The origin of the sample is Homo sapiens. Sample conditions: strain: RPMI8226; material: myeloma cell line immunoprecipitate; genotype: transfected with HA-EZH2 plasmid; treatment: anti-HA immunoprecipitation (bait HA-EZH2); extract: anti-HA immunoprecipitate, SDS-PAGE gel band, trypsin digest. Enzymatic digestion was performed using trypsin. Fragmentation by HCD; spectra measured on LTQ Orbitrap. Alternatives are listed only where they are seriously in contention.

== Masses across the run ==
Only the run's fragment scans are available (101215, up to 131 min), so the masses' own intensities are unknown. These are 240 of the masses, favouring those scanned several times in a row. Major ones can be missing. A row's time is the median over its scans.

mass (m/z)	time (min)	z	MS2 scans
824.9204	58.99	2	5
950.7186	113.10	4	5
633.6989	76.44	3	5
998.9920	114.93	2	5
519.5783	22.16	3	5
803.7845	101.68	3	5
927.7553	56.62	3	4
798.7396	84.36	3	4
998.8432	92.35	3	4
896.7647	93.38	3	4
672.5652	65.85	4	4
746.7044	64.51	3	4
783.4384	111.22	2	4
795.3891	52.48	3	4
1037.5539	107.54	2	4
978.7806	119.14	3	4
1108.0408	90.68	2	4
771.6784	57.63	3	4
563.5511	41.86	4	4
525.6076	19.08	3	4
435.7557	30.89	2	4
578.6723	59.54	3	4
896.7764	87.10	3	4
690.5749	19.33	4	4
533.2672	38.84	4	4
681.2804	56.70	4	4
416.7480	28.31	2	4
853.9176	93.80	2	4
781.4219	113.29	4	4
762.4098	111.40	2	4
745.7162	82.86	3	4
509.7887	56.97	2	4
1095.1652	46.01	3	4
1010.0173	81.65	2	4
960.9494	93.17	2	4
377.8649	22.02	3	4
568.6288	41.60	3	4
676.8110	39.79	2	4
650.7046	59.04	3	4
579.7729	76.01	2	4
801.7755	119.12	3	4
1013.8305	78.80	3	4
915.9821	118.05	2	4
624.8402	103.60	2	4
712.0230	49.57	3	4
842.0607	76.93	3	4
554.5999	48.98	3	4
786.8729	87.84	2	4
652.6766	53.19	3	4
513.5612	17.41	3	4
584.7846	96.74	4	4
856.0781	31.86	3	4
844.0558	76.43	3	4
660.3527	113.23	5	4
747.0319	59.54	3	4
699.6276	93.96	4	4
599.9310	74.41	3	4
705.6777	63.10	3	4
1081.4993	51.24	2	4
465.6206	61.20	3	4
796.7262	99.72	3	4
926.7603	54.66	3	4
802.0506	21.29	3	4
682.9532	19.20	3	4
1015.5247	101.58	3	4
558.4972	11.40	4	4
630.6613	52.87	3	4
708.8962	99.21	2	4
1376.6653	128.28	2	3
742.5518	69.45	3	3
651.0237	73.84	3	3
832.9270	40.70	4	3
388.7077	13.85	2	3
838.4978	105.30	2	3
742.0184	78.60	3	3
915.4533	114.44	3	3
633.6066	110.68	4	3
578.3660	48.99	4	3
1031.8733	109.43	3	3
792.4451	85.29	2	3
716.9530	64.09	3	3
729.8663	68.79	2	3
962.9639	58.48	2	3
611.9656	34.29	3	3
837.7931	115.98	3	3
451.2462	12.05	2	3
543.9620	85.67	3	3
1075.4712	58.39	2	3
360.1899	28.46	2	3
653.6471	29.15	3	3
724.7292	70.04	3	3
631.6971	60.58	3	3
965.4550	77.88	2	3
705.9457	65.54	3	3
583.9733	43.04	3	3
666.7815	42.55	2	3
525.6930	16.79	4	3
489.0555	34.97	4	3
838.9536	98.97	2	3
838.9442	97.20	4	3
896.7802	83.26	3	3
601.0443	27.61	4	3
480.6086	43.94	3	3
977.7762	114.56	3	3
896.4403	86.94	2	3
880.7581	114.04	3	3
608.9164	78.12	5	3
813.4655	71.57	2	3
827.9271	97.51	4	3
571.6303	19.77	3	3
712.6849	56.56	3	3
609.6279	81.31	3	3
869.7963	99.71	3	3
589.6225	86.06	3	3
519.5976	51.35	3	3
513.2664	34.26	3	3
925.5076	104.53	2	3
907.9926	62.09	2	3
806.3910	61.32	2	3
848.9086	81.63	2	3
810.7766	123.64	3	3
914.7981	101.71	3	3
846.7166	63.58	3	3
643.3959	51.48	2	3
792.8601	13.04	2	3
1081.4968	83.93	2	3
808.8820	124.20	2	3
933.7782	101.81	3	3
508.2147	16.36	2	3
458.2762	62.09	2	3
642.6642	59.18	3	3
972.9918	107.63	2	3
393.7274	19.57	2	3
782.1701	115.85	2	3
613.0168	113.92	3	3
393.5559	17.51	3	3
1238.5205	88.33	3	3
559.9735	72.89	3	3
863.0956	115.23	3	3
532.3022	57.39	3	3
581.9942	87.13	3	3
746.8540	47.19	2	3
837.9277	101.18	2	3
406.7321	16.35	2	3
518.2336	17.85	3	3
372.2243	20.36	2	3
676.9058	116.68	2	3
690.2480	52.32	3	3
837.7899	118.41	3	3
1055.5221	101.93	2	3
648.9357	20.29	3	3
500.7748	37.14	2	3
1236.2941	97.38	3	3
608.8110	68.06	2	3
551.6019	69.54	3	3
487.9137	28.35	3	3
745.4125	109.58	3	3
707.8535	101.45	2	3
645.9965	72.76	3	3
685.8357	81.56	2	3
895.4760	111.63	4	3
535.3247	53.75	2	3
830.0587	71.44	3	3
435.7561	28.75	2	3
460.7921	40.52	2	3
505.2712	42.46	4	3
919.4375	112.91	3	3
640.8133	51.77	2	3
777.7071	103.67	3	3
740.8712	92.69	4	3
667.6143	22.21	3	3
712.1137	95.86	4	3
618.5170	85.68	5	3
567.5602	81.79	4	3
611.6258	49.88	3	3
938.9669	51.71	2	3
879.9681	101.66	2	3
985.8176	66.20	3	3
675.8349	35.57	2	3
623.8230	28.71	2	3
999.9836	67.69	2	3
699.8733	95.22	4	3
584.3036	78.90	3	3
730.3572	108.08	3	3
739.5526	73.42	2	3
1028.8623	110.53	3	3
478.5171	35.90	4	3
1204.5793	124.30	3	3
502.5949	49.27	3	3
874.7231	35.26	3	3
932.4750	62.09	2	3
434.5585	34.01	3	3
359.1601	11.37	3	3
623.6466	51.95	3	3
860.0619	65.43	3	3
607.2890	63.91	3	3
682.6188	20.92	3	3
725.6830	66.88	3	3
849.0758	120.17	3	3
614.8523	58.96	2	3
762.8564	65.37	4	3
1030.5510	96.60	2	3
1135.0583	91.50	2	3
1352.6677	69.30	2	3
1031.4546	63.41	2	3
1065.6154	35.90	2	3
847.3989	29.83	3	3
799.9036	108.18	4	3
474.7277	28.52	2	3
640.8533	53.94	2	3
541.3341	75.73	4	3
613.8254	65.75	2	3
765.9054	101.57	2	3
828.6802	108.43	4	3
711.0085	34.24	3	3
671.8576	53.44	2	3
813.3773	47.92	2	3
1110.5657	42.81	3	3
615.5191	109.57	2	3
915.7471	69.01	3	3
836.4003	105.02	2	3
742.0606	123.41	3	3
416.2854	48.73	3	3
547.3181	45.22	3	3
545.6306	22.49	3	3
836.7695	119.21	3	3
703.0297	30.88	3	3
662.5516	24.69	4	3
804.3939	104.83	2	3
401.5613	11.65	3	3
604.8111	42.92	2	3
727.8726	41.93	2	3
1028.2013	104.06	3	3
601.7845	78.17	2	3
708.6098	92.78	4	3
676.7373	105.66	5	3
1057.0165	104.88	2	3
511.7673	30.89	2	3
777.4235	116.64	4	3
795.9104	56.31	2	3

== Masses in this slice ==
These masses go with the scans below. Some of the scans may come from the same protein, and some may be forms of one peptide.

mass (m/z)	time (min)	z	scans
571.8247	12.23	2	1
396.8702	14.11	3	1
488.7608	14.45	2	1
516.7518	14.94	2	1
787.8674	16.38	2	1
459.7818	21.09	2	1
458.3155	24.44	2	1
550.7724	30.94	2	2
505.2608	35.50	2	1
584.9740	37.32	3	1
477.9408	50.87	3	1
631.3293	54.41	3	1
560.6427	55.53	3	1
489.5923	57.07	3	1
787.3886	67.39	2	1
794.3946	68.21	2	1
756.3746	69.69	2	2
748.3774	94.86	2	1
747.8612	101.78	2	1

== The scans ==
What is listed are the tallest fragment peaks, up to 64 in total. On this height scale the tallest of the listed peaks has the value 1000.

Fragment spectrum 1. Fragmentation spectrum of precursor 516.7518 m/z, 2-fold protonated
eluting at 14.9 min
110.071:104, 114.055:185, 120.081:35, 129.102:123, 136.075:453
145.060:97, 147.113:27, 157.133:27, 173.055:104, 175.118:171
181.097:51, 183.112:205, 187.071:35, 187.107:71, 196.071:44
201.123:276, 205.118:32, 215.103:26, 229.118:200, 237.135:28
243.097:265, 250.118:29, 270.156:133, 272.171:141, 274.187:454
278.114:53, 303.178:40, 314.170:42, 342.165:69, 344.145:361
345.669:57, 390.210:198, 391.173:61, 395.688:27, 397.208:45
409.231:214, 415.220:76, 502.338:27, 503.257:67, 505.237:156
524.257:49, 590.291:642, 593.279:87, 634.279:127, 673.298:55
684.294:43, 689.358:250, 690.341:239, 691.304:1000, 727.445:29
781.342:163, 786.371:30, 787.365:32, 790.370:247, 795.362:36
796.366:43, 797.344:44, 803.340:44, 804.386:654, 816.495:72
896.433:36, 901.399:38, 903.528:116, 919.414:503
Match: LDDVSNDVR [0.99]
Source protein: Dynein axonemal assembly factor 5 (DNAAF5, Q86Y56)
Assigned peaks:
y1: 175.12
y2: 274.19
y4: 503.26
y5: 590.29
y6: 689.36
y7: 804.39
y8: 919.41
b2: 229.12
b3: 344.15
y7-H2O: 786.37
y7-NH3: 787.37
y8-H2O: 901.40
a2: 201.12

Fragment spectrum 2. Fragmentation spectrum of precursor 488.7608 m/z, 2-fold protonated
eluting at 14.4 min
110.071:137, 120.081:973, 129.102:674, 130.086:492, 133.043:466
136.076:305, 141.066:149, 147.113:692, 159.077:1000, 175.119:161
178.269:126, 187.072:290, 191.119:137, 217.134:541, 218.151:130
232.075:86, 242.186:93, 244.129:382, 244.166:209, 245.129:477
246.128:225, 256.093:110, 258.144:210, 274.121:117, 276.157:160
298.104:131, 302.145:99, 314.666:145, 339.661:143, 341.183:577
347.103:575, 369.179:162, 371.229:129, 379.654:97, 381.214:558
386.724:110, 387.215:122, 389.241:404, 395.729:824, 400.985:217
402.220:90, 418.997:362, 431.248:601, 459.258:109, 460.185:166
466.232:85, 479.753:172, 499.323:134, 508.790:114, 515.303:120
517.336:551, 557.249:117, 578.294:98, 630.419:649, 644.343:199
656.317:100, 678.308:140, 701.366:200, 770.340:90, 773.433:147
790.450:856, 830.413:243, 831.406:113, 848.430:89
Match: DAC(+57.02)IKLEK [0.99]
Source protein: Protein argonaute-1 (AGO1, Q9UL18)
Assigned peaks:
y1: 147.11
y2: 276.16
y3: 389.24
y4: 517.34
y5: 630.42
y6: 790.45
y6^2: 395.73
y7^2: 431.25
b2: 187.07
b3: 347.10
b4: 460.19
b6: 701.37
b7: 830.41
y1-H2O: 129.10
y1-NH3: 130.09
y2-H2O: 258.14
y3-H2O: 371.23
y4-H2O: 499.32
y6-H2O^2: 386.72
y6-NH3^2: 387.22
a2: 159.08
precursor-H2O^2: 479.75
int(AC(+57.02)): 232.08
int(IK): 242.19
int(C(+57.02)I-CO): 246.13
int(C(+57.02)I): 274.12
int(C(+57.02)IK): 402.22
int(C(+57.02)IKL): 515.30
C(cam) immonium: 133.04

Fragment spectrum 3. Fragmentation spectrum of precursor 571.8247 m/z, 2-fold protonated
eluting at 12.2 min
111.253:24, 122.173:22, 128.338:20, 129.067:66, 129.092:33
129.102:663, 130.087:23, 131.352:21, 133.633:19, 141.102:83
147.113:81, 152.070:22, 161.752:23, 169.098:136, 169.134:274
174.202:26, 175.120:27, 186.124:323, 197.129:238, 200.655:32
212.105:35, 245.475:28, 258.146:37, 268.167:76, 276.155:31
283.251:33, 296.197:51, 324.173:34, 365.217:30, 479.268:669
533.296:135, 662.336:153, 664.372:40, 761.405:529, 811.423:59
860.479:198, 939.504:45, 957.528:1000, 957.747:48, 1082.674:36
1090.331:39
Match: GKPVVEGSLEK [0.99]
Source protein: Histone acetyltransferase KAT2B (KAT2B, Q92831)
Assigned peaks:
y1: 147.11
y2: 276.16
y5: 533.30
y6: 662.34
y7: 761.41
y8: 860.48
y9: 957.53
y9^2: 479.27
b2: 186.12
y1-H2O: 129.10
y1-NH3: 130.09
y2-H2O: 258.15
b2-NH3: 169.10
b4-NH3: 365.22
int(PV-CO): 169.13
int(PV): 197.13
int(PVV): 296.20

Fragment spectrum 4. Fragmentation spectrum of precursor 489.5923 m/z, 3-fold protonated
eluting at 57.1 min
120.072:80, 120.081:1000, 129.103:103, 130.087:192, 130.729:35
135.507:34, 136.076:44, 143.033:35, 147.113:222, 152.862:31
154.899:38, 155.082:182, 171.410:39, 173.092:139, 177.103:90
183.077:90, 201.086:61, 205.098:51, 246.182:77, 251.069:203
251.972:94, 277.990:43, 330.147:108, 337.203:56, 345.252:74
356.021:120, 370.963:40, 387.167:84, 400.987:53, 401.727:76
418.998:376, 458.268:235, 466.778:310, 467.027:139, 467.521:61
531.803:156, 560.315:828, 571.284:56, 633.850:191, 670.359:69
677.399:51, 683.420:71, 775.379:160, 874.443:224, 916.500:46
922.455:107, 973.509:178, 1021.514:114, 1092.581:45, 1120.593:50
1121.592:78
Match: EAFGFIERGDVVK [0.99]
Source protein: Cold shock domain-containing protein E1 (CSDE1, O75534)
Assigned peaks:
y1: 147.11
y2: 246.18
y3: 345.25
y6^2: 337.20
y7^2: 401.73
y8^2: 458.27
y9^2: 531.80
y10^2: 560.32
y11^2: 633.85
b2: 201.09
y1-H2O: 129.10
y1-NH3: 130.09
b2-H2O: 183.08
b3-H2O: 330.15
b4-H2O: 387.17
a2: 173.09
int(FG-CO): 177.10
int(FG): 205.10
F immonium: 120.08

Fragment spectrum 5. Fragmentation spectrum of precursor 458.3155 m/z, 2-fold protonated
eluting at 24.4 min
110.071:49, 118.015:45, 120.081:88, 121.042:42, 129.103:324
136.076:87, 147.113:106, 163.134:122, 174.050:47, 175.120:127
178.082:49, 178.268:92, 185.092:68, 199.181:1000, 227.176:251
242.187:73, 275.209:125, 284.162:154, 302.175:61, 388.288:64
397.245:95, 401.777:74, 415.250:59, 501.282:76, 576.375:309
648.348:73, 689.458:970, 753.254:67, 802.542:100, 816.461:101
Match: LILSTLKK [0.98]
Source protein: Dynein axonemal assembly factor 5 (DNAAF5, Q86Y56) (or a close relative)
Assigned peaks:
y1: 147.11
y2: 275.21
y3: 388.29
y5: 576.38
y6: 689.46
y7: 802.54
y7^2: 401.78
b2: 227.18
y1-H2O: 129.10
a2: 199.18
int(LK): 242.19

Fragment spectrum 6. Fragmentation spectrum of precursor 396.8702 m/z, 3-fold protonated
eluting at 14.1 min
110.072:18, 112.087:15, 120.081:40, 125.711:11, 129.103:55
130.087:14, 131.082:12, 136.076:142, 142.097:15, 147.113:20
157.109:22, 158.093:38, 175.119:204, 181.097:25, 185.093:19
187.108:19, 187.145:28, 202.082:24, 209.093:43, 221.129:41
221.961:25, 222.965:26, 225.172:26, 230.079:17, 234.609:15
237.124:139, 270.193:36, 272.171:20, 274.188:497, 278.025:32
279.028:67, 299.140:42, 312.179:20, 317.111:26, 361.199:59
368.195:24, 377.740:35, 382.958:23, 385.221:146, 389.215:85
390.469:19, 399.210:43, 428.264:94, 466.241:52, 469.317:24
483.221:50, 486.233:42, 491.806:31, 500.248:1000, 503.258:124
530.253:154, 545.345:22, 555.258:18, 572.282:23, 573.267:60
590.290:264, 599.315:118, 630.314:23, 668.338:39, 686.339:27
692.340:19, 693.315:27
Compared with scan 1, this peptide measures about 156.10 Da heavier. The peaks in common include scan 1's y1, y2, y4 and y5. Shifted by that mass: that scan's b2 to 385.22 (b3 here), b3 to 500.25 (b4 here).
Match: RLDDVSNDVR [0.99]
Source protein: Dynein axonemal assembly factor 5 (DNAAF5, Q86Y56)
Assigned peaks:
y1: 175.12
y2: 274.19
y3: 389.22
y4: 503.26
y5: 590.29
b2: 270.19
b3: 385.22
b4: 500.25
b5: 599.32
y1-H2O: 157.11
y1-NH3: 158.09
y4-NH3: 486.23
y5-H2O: 572.28
y5-NH3: 573.27
b3-NH3: 368.20
b4-NH3: 483.22
b6-H2O: 668.34
int(VS): 187.11
int(SN): 202.08
int(ND): 230.08
int(SND): 317.11
R-NH3 immonium: 112.09

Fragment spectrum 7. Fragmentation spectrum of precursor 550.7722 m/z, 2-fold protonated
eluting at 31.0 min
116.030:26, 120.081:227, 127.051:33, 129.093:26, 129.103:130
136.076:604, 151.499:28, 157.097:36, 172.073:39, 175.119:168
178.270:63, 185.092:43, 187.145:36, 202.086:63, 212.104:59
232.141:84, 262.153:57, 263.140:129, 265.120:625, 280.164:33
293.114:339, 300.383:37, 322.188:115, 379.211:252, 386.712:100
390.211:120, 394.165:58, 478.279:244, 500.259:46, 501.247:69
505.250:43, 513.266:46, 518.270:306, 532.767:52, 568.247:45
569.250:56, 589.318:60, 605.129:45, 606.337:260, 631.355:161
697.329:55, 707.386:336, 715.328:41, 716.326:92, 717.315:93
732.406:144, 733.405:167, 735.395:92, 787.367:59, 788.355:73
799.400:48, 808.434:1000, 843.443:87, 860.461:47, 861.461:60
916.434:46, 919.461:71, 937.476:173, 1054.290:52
Match: YETTQVFGR [0.99]
Source protein: Histone acetyltransferase KAT2B (KAT2B, Q92831)
Assigned peaks:
y1: 175.12
y2: 232.14
y3: 379.21
y4: 478.28
y5: 606.34
y6: 707.39
y7: 808.43
y8: 937.48
b2: 293.11
b3: 394.17
y5-NH3: 589.32
y8-H2O: 919.46
a2: 265.12
F immonium: 120.08
Y immonium: 136.08
Likely interfering peptide: KYEM(+15.99)FAQTLQQSR [z=3] - y2 262.15, y3 390.21, y4 518.27, b4 568.25, y5 631.36, y6 732.41, y7 860.46

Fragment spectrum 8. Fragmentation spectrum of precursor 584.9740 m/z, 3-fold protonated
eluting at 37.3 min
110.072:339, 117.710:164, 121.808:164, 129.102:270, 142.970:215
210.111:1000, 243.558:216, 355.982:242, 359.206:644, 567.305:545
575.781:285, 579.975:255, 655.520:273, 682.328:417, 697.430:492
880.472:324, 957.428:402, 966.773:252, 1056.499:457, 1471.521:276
Match: KPSITAVVGSMDAHPSR [0.90]
Source protein: Protein argonaute-1 (AGO1, Q9UL18)
Assigned peaks:
y3: 359.21
y5: 567.31
y6: 682.33
y9: 957.43
y10: 1056.50
b7: 697.43
H immonium: 110.07

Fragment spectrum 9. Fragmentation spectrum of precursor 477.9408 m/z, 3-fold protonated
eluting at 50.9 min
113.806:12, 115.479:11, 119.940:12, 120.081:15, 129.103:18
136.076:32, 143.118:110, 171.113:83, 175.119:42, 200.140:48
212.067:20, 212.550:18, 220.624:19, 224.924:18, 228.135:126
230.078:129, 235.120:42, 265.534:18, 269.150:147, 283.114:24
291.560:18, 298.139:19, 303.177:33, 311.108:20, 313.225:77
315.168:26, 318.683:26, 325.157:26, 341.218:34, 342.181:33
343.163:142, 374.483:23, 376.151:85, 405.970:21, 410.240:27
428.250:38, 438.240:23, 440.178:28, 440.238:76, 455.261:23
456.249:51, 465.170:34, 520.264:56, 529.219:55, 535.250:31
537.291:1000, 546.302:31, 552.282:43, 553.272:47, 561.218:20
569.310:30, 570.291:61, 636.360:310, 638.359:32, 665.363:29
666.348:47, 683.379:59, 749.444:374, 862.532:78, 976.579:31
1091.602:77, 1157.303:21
Match: LGGIN(+0.98)NILVPHQR [0.85] / LGGINN(+0.98)ILVPHQR [0.10]
These differ only in where the modification sits.
Source protein: Protein argonaute-1 (AGO1, Q9UL18) (or a close relative)
Assigned peaks, assuming the first:
y1: 175.12
y2: 303.18
y3: 440.24
y3^2: 220.62
y4: 537.29
y4^2: 269.15
y5: 636.36
y5^2: 318.68
y6: 749.44
y7: 862.53
y8: 976.58
y9: 1091.60
y9^2: 546.30
b2: 171.11
b3: 228.14
b4: 341.22
b5: 456.25
b6: 570.29
b7: 683.38
y4-NH3: 520.26
b5-H2O: 438.24
b6-H2O: 552.28
b7-H2O: 665.36
b7-NH3: 666.35
a2: 143.12
a3: 200.14
a4: 313.23
a5: 428.25
int(N(+0.98)N): 230.08
int(PH): 235.12
int(IN(+0.98)N): 343.16

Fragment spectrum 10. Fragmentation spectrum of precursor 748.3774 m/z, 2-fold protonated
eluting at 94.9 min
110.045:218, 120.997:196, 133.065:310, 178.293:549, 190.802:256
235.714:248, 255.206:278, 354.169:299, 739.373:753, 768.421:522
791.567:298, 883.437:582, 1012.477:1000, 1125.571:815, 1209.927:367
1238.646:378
Match: QEIIEDLSYMVR [0.90]
Source protein: Protein argonaute-1 (AGO1, Q9UL18)
Assigned peaks:
y6: 768.42
y7: 883.44
y8: 1012.48
y9: 1125.57
y10: 1238.65
b3-NH3: 354.17
precursor-H2O^2: 739.37

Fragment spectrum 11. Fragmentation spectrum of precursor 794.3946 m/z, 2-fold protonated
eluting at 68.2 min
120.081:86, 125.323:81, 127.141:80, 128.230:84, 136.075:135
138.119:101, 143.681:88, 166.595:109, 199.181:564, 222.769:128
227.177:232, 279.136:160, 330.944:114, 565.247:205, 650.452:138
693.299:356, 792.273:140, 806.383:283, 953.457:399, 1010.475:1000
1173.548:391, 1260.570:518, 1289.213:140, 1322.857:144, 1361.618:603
Match: LLTSYGFIQC(+57.02)SE(+14.02)R [0.85] / LLTSYGFIQC(+57.02)SER(+14.02) [0.05]
These differ only in where the modification sits.
Source protein: Cold shock domain-containing protein E1 (CSDE1, O75534)
Assigned peaks, assuming the first:
y4: 565.25
y5: 693.30
y6: 806.38
y7: 953.46
y8: 1010.48
y9: 1173.55
y10: 1260.57
y11: 1361.62
b2: 227.18
a2: 199.18
F immonium: 120.08
Y immonium: 136.08

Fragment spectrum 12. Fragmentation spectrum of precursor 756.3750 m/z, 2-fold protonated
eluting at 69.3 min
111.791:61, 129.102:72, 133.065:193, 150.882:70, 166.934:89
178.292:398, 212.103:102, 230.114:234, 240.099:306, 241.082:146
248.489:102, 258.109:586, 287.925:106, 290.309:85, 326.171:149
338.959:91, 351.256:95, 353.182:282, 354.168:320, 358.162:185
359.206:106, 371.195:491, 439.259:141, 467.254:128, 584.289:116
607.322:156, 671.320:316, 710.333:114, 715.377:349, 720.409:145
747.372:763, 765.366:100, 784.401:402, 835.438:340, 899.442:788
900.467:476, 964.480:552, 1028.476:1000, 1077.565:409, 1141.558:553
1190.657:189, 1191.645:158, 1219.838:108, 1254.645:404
Relative to scan 10, this peptide measures about 16.00 Da heavier. Moved by the same mass: that scan's y6 to 784.40, y7 to 899.44, y8 to 1028.48, y9 to 1141.56, y10 to 1254.65.
Match: QEIIEDLSYM(+15.99)VR [0.99]
Source protein: Protein argonaute-1 (AGO1, Q9UL18)
Assigned peaks:
y4: 584.29
y5: 671.32
y6: 784.40
y7: 899.44
y8: 1028.48
y9: 1141.56
y10: 1254.65
b2: 258.11
b3: 371.20
y5-CH4SO: 607.32
y6-CH4SO: 720.41
y7-CH4SO: 835.44
y8-CH4SO: 964.48
y9-CH4SO: 1077.57
b2-H2O: 240.10
b2-NH3: 241.08
b3-H2O: 353.18
b3-NH3: 354.17
b4-NH3: 467.25
b6-H2O: 710.33
a2: 230.11
precursor-H2O^2: 747.37
int(IED): 358.16

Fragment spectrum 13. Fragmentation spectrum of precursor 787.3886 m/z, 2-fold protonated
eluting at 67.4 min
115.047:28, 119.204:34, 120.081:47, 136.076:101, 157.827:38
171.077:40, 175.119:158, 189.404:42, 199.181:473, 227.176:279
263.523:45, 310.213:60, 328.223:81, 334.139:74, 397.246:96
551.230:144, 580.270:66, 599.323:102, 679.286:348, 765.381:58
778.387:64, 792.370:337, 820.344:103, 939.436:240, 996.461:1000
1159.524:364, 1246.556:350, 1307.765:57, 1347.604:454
Against scan 11, the neutral mass is about 14.01 Da lighter. Shared peaks include scan 11's b2. Moved by the same mass: scan 11's y4 to 551.23, y5 to 679.29, y6 to 792.37, y7 to 939.44, y8 to 996.46.
Match: LLTSYGFIQC(+57.02)SER [0.99]
Source protein: Cold shock domain-containing protein E1 (CSDE1, O75534)
Assigned peaks:
y1: 175.12
y4: 551.23
y5: 679.29
y6: 792.37
y7: 939.44
y8: 996.46
y9: 1159.52
y9^2: 580.27
y10: 1246.56
y11: 1347.60
b2: 227.18
b3: 328.22
b3-H2O: 310.21
b4-H2O: 397.25
a2: 199.18
precursor-H2O^2: 778.39
F immonium: 120.08
Y immonium: 136.08

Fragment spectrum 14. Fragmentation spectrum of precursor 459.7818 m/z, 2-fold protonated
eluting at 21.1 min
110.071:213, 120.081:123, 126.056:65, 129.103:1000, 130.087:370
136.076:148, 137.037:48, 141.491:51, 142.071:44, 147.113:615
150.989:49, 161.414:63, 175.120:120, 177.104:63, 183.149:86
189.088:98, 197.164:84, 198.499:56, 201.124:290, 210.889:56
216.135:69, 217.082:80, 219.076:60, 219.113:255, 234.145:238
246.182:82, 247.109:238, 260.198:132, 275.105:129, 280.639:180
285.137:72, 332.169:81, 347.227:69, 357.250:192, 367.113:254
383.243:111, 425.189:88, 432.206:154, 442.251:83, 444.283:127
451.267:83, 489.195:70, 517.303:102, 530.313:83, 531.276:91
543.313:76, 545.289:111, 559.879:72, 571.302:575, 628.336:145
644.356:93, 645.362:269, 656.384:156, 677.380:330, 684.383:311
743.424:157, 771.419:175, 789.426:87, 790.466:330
Match: KLFFHVK [0.95]
Source protein: Cold shock domain-containing protein E1 (CSDE1, O75534)
Assigned peaks:
y1: 147.11
y2: 246.18
y3: 383.24
y4: 530.31
y5: 677.38
y6: 790.47
y1-H2O: 129.10
y1-NH3: 130.09
precursor-NH3^2: 451.27
int(FFH): 432.21
int(FFHV): 531.28
int(LFFH): 545.29
H immonium: 110.07
F immonium: 120.08

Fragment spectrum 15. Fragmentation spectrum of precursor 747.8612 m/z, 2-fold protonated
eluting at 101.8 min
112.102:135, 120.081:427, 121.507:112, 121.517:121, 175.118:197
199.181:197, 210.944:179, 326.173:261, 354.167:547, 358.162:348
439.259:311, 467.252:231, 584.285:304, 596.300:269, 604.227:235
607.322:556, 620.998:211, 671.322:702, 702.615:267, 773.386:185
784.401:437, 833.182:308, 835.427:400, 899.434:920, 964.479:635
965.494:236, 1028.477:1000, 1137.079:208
Relative to scan 12, this peptide measures about 17.03 Da lighter. Recurring here: scan 12's y4, y5, y6, y7 and y8. Moved by the same mass: that scan's b3 to 354.17.
Match: (-17.03)-QEIIEDLSYM(+15.99)VR [0.99]
Source protein: Protein argonaute-1 (AGO1, Q9UL18)
Assigned peaks:
y1: 175.12
y4: 584.29
y5: 671.32
y6: 784.40
y7: 899.43
y8: 1028.48
b3: 354.17
b4: 467.25
b5: 596.30
y5-CH4SO: 607.32
y8-CH4SO: 964.48
a3: 326.17
a4: 439.26
int(IED): 358.16

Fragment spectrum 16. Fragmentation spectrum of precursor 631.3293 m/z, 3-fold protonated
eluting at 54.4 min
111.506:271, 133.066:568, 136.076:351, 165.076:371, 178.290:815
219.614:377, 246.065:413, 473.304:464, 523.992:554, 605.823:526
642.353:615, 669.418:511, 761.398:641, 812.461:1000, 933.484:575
Match: RVGDTLLGM(+15.99)ATQC(+57.02)VQVK [0.90]
Source protein: Protein argonaute-1 (AGO1, Q9UL18) (or a close relative)
Assigned peaks:
y4: 473.30
y6: 761.40
y8: 933.48
b6: 642.35
b8: 812.46

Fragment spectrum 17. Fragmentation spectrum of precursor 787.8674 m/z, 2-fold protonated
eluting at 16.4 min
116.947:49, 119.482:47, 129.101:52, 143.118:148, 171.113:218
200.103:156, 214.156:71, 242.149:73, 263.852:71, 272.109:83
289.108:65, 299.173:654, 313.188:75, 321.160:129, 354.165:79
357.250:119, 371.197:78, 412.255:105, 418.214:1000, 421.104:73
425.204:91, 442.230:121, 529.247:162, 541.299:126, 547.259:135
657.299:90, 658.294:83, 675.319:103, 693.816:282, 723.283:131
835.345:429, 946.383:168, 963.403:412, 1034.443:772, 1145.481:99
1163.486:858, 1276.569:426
Match: VAQLEAQC(+57.02)QEPC(+71.04)K [0.75] / something else [0.25]
Source protein: Fibrinogen gamma chain (FGG, P02679), if the peptide is right
Assigned peaks:
y2: 321.16
y3: 418.21
y4: 547.26
y5: 675.32
y6: 835.35
y7: 963.40
y8: 1034.44
y9: 1163.49
y10: 1276.57
b2: 171.11
b3: 299.17
b4: 412.26
b5: 541.30
y1-H2O: 129.10
y4-H2O: 529.25
y5-H2O: 657.30
y5-NH3: 658.29
y7-NH3: 946.38
y9-H2O: 1145.48
y11-H2O^2: 693.82
a2: 143.12
int(AQ): 200.10
int(QL-CO): 214.16
int(QL): 242.15
int(PC(+71.04)): 272.11
int(AQL): 313.19
int(AQLE): 442.23

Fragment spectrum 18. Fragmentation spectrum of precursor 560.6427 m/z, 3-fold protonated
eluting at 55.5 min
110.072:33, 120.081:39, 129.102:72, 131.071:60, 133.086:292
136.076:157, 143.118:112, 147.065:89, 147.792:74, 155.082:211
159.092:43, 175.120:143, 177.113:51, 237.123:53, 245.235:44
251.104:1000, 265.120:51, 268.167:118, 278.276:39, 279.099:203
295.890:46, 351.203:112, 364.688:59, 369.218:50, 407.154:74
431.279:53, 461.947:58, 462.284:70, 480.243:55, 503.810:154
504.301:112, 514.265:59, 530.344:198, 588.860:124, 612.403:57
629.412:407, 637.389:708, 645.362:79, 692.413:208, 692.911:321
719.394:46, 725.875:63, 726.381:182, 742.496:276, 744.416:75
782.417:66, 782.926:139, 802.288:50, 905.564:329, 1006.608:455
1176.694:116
Match: DYQPGITYIVVQKR [0.99]
Source protein: Protein argonaute-1 (AGO1, Q9UL18) (or a close relative)
Assigned peaks:
y1: 175.12
y3: 431.28
y4: 530.34
y5: 629.41
y6: 742.50
y7: 905.56
y8: 1006.61
y8^2: 503.81
y10^2: 588.86
y11^2: 637.39
b2: 279.10
b3: 407.15
y12-H2O^2: 692.41
y12-NH3^2: 692.91
a2: 251.10
int(PG): 155.08
int(TY-CO): 237.12
int(TY): 265.12
int(PGI): 268.17
int(PGIT): 369.22
int(PGITYI): 645.36
Y immonium: 136.08

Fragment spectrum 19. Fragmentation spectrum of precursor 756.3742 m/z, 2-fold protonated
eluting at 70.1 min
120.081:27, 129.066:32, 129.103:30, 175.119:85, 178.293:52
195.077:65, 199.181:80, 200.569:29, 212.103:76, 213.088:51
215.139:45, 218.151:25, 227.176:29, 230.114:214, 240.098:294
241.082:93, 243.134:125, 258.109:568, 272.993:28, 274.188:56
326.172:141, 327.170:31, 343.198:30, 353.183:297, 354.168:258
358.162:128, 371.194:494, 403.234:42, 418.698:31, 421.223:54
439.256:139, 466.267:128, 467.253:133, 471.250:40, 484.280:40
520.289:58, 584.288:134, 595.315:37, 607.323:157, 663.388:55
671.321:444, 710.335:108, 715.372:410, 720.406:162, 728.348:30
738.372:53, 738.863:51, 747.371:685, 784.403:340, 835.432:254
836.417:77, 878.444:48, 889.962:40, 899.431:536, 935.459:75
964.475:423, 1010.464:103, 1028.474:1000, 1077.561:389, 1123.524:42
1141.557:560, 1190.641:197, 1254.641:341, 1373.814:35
Same precursor as scan 12. The peaks in common include that scan's b3, y4, y5, y6, y7, y8, y9 and y10.
Match: QEIIEDLSYM(+15.99)VR [0.99]
Source protein: Protein argonaute-1 (AGO1, Q9UL18)
Assigned peaks:
y1: 175.12
y2: 274.19
y3: 421.22
y4: 584.29
y5: 671.32
y6: 784.40
y7: 899.43
y8: 1028.47
y9: 1141.56
y10: 1254.64
b2: 258.11
b3: 371.19
b4: 484.28
b6: 728.35
y4-CH4SO: 520.29
y5-CH4SO: 607.32
y6-CH4SO: 720.41
y7-CH4SO: 835.43
y8-CH4SO: 964.48
y8-H2O: 1010.46
y9-CH4SO: 1077.56
y10-CH4SO: 1190.64
b2-H2O: 240.10
b2-NH3: 241.08
b3-H2O: 353.18
b3-NH3: 354.17
b4-H2O: 466.27
b4-NH3: 467.25
b5-H2O: 595.32
b6-H2O: 710.34
a2: 230.11
a3: 343.20
precursor-H2O^2: 747.37
int(II-CO): 199.18
int(EI-CO): 215.14
int(II): 227.18
int(EI): 243.13
int(IED): 358.16
int(IIED): 471.25

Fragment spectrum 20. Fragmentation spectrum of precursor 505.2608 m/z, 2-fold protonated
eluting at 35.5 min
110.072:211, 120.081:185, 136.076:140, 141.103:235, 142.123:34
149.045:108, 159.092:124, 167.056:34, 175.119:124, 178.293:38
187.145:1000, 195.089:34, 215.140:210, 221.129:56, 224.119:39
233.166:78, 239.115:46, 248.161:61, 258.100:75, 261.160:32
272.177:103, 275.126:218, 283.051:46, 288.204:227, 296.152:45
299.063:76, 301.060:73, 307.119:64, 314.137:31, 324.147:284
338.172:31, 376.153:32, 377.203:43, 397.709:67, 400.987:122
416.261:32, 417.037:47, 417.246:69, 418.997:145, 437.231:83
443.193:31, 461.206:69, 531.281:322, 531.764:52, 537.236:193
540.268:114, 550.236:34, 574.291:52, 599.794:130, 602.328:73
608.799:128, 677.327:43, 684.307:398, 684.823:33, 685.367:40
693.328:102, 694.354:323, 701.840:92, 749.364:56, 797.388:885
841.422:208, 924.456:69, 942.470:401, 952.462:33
Match: LFM(+15.99)ADLQR [0.75] / something else [0.25]
Source protein: Histone acetyltransferase KAT2B (KAT2B, Q92831), if the peptide is right
Assigned peaks:
y1: 175.12
y3: 416.26
y5: 602.33
y6: 749.36
b2: 261.16
y6-CH4SO: 685.37
a2: 233.17
F immonium: 120.08

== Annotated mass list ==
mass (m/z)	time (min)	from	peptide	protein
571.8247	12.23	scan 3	GKPVVEGSLEK	KAT2B
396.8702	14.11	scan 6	RLDDVSNDVR	DNAAF5
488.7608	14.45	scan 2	DAC(+57.02)IKLEK	AGO1
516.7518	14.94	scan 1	LDDVSNDVR	DNAAF5
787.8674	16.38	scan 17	VAQLEAQC(+57.02)QEPC(+71.04)K (uncertain)	FGG, if the peptide is right
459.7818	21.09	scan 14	KLFFHVK	CSDE1
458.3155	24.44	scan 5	LILSTLKK	DNAAF5 (or a close relative)
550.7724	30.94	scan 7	YETTQVFGR	KAT2B
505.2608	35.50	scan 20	LFM(+15.99)ADLQR (uncertain)	KAT2B, if the peptide is right
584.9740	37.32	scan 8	KPSITAVVGSMDAHPSR	AGO1
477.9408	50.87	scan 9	LGGIN(+0.98)NILVPHQR (site uncertain)	AGO1 (or a close relative)
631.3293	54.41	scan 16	RVGDTLLGM(+15.99)ATQC(+57.02)VQVK	AGO1 (or a close relative)
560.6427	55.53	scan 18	DYQPGITYIVVQKR	AGO1 (or a close relative)
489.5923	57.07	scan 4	EAFGFIERGDVVK	CSDE1
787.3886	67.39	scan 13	LLTSYGFIQC(+57.02)SER	CSDE1
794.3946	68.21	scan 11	LLTSYGFIQC(+57.02)SE(+14.02)R (site uncertain)	CSDE1
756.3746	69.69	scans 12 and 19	QEIIEDLSYM(+15.99)VR	AGO1
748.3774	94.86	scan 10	QEIIEDLSYMVR	AGO1
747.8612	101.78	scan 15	(-17.03)-QEIIEDLSYM(+15.99)VR	AGO1

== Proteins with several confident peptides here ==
- Scans 1, 5 and 6: 3 peptides of Dynein axonemal assembly factor 5 (DNAAF5, Q86Y56). These scans cover residues 439-446 and 751-760 of its 855 residues. 1 of the peptides could also come from a close relative.
- Scans 2, 8, 9, 10, 12, 15, 16, 18 and 19: 6 peptides of Protein argonaute-1 (AGO1, Q9UL18). These scans cover residues 532-548, 569-581, 606-622, 634-645 and 687-708 of its 857 residues. 3 of the peptides could also come from a close relative.
- Scans 3 and 7: 2 peptides of Histone acetyltransferase KAT2B (KAT2B, Q92831). These scans cover residues 202-212 and 301-309 of its 832 residues. Scan 20 may belong here too.
- Scans 4, 11, 13 and 14: 3 peptides of Cold shock domain-containing protein E1 (CSDE1, O75534). These scans cover residues 33-45, 195-207 and 697-703 of its 798 residues.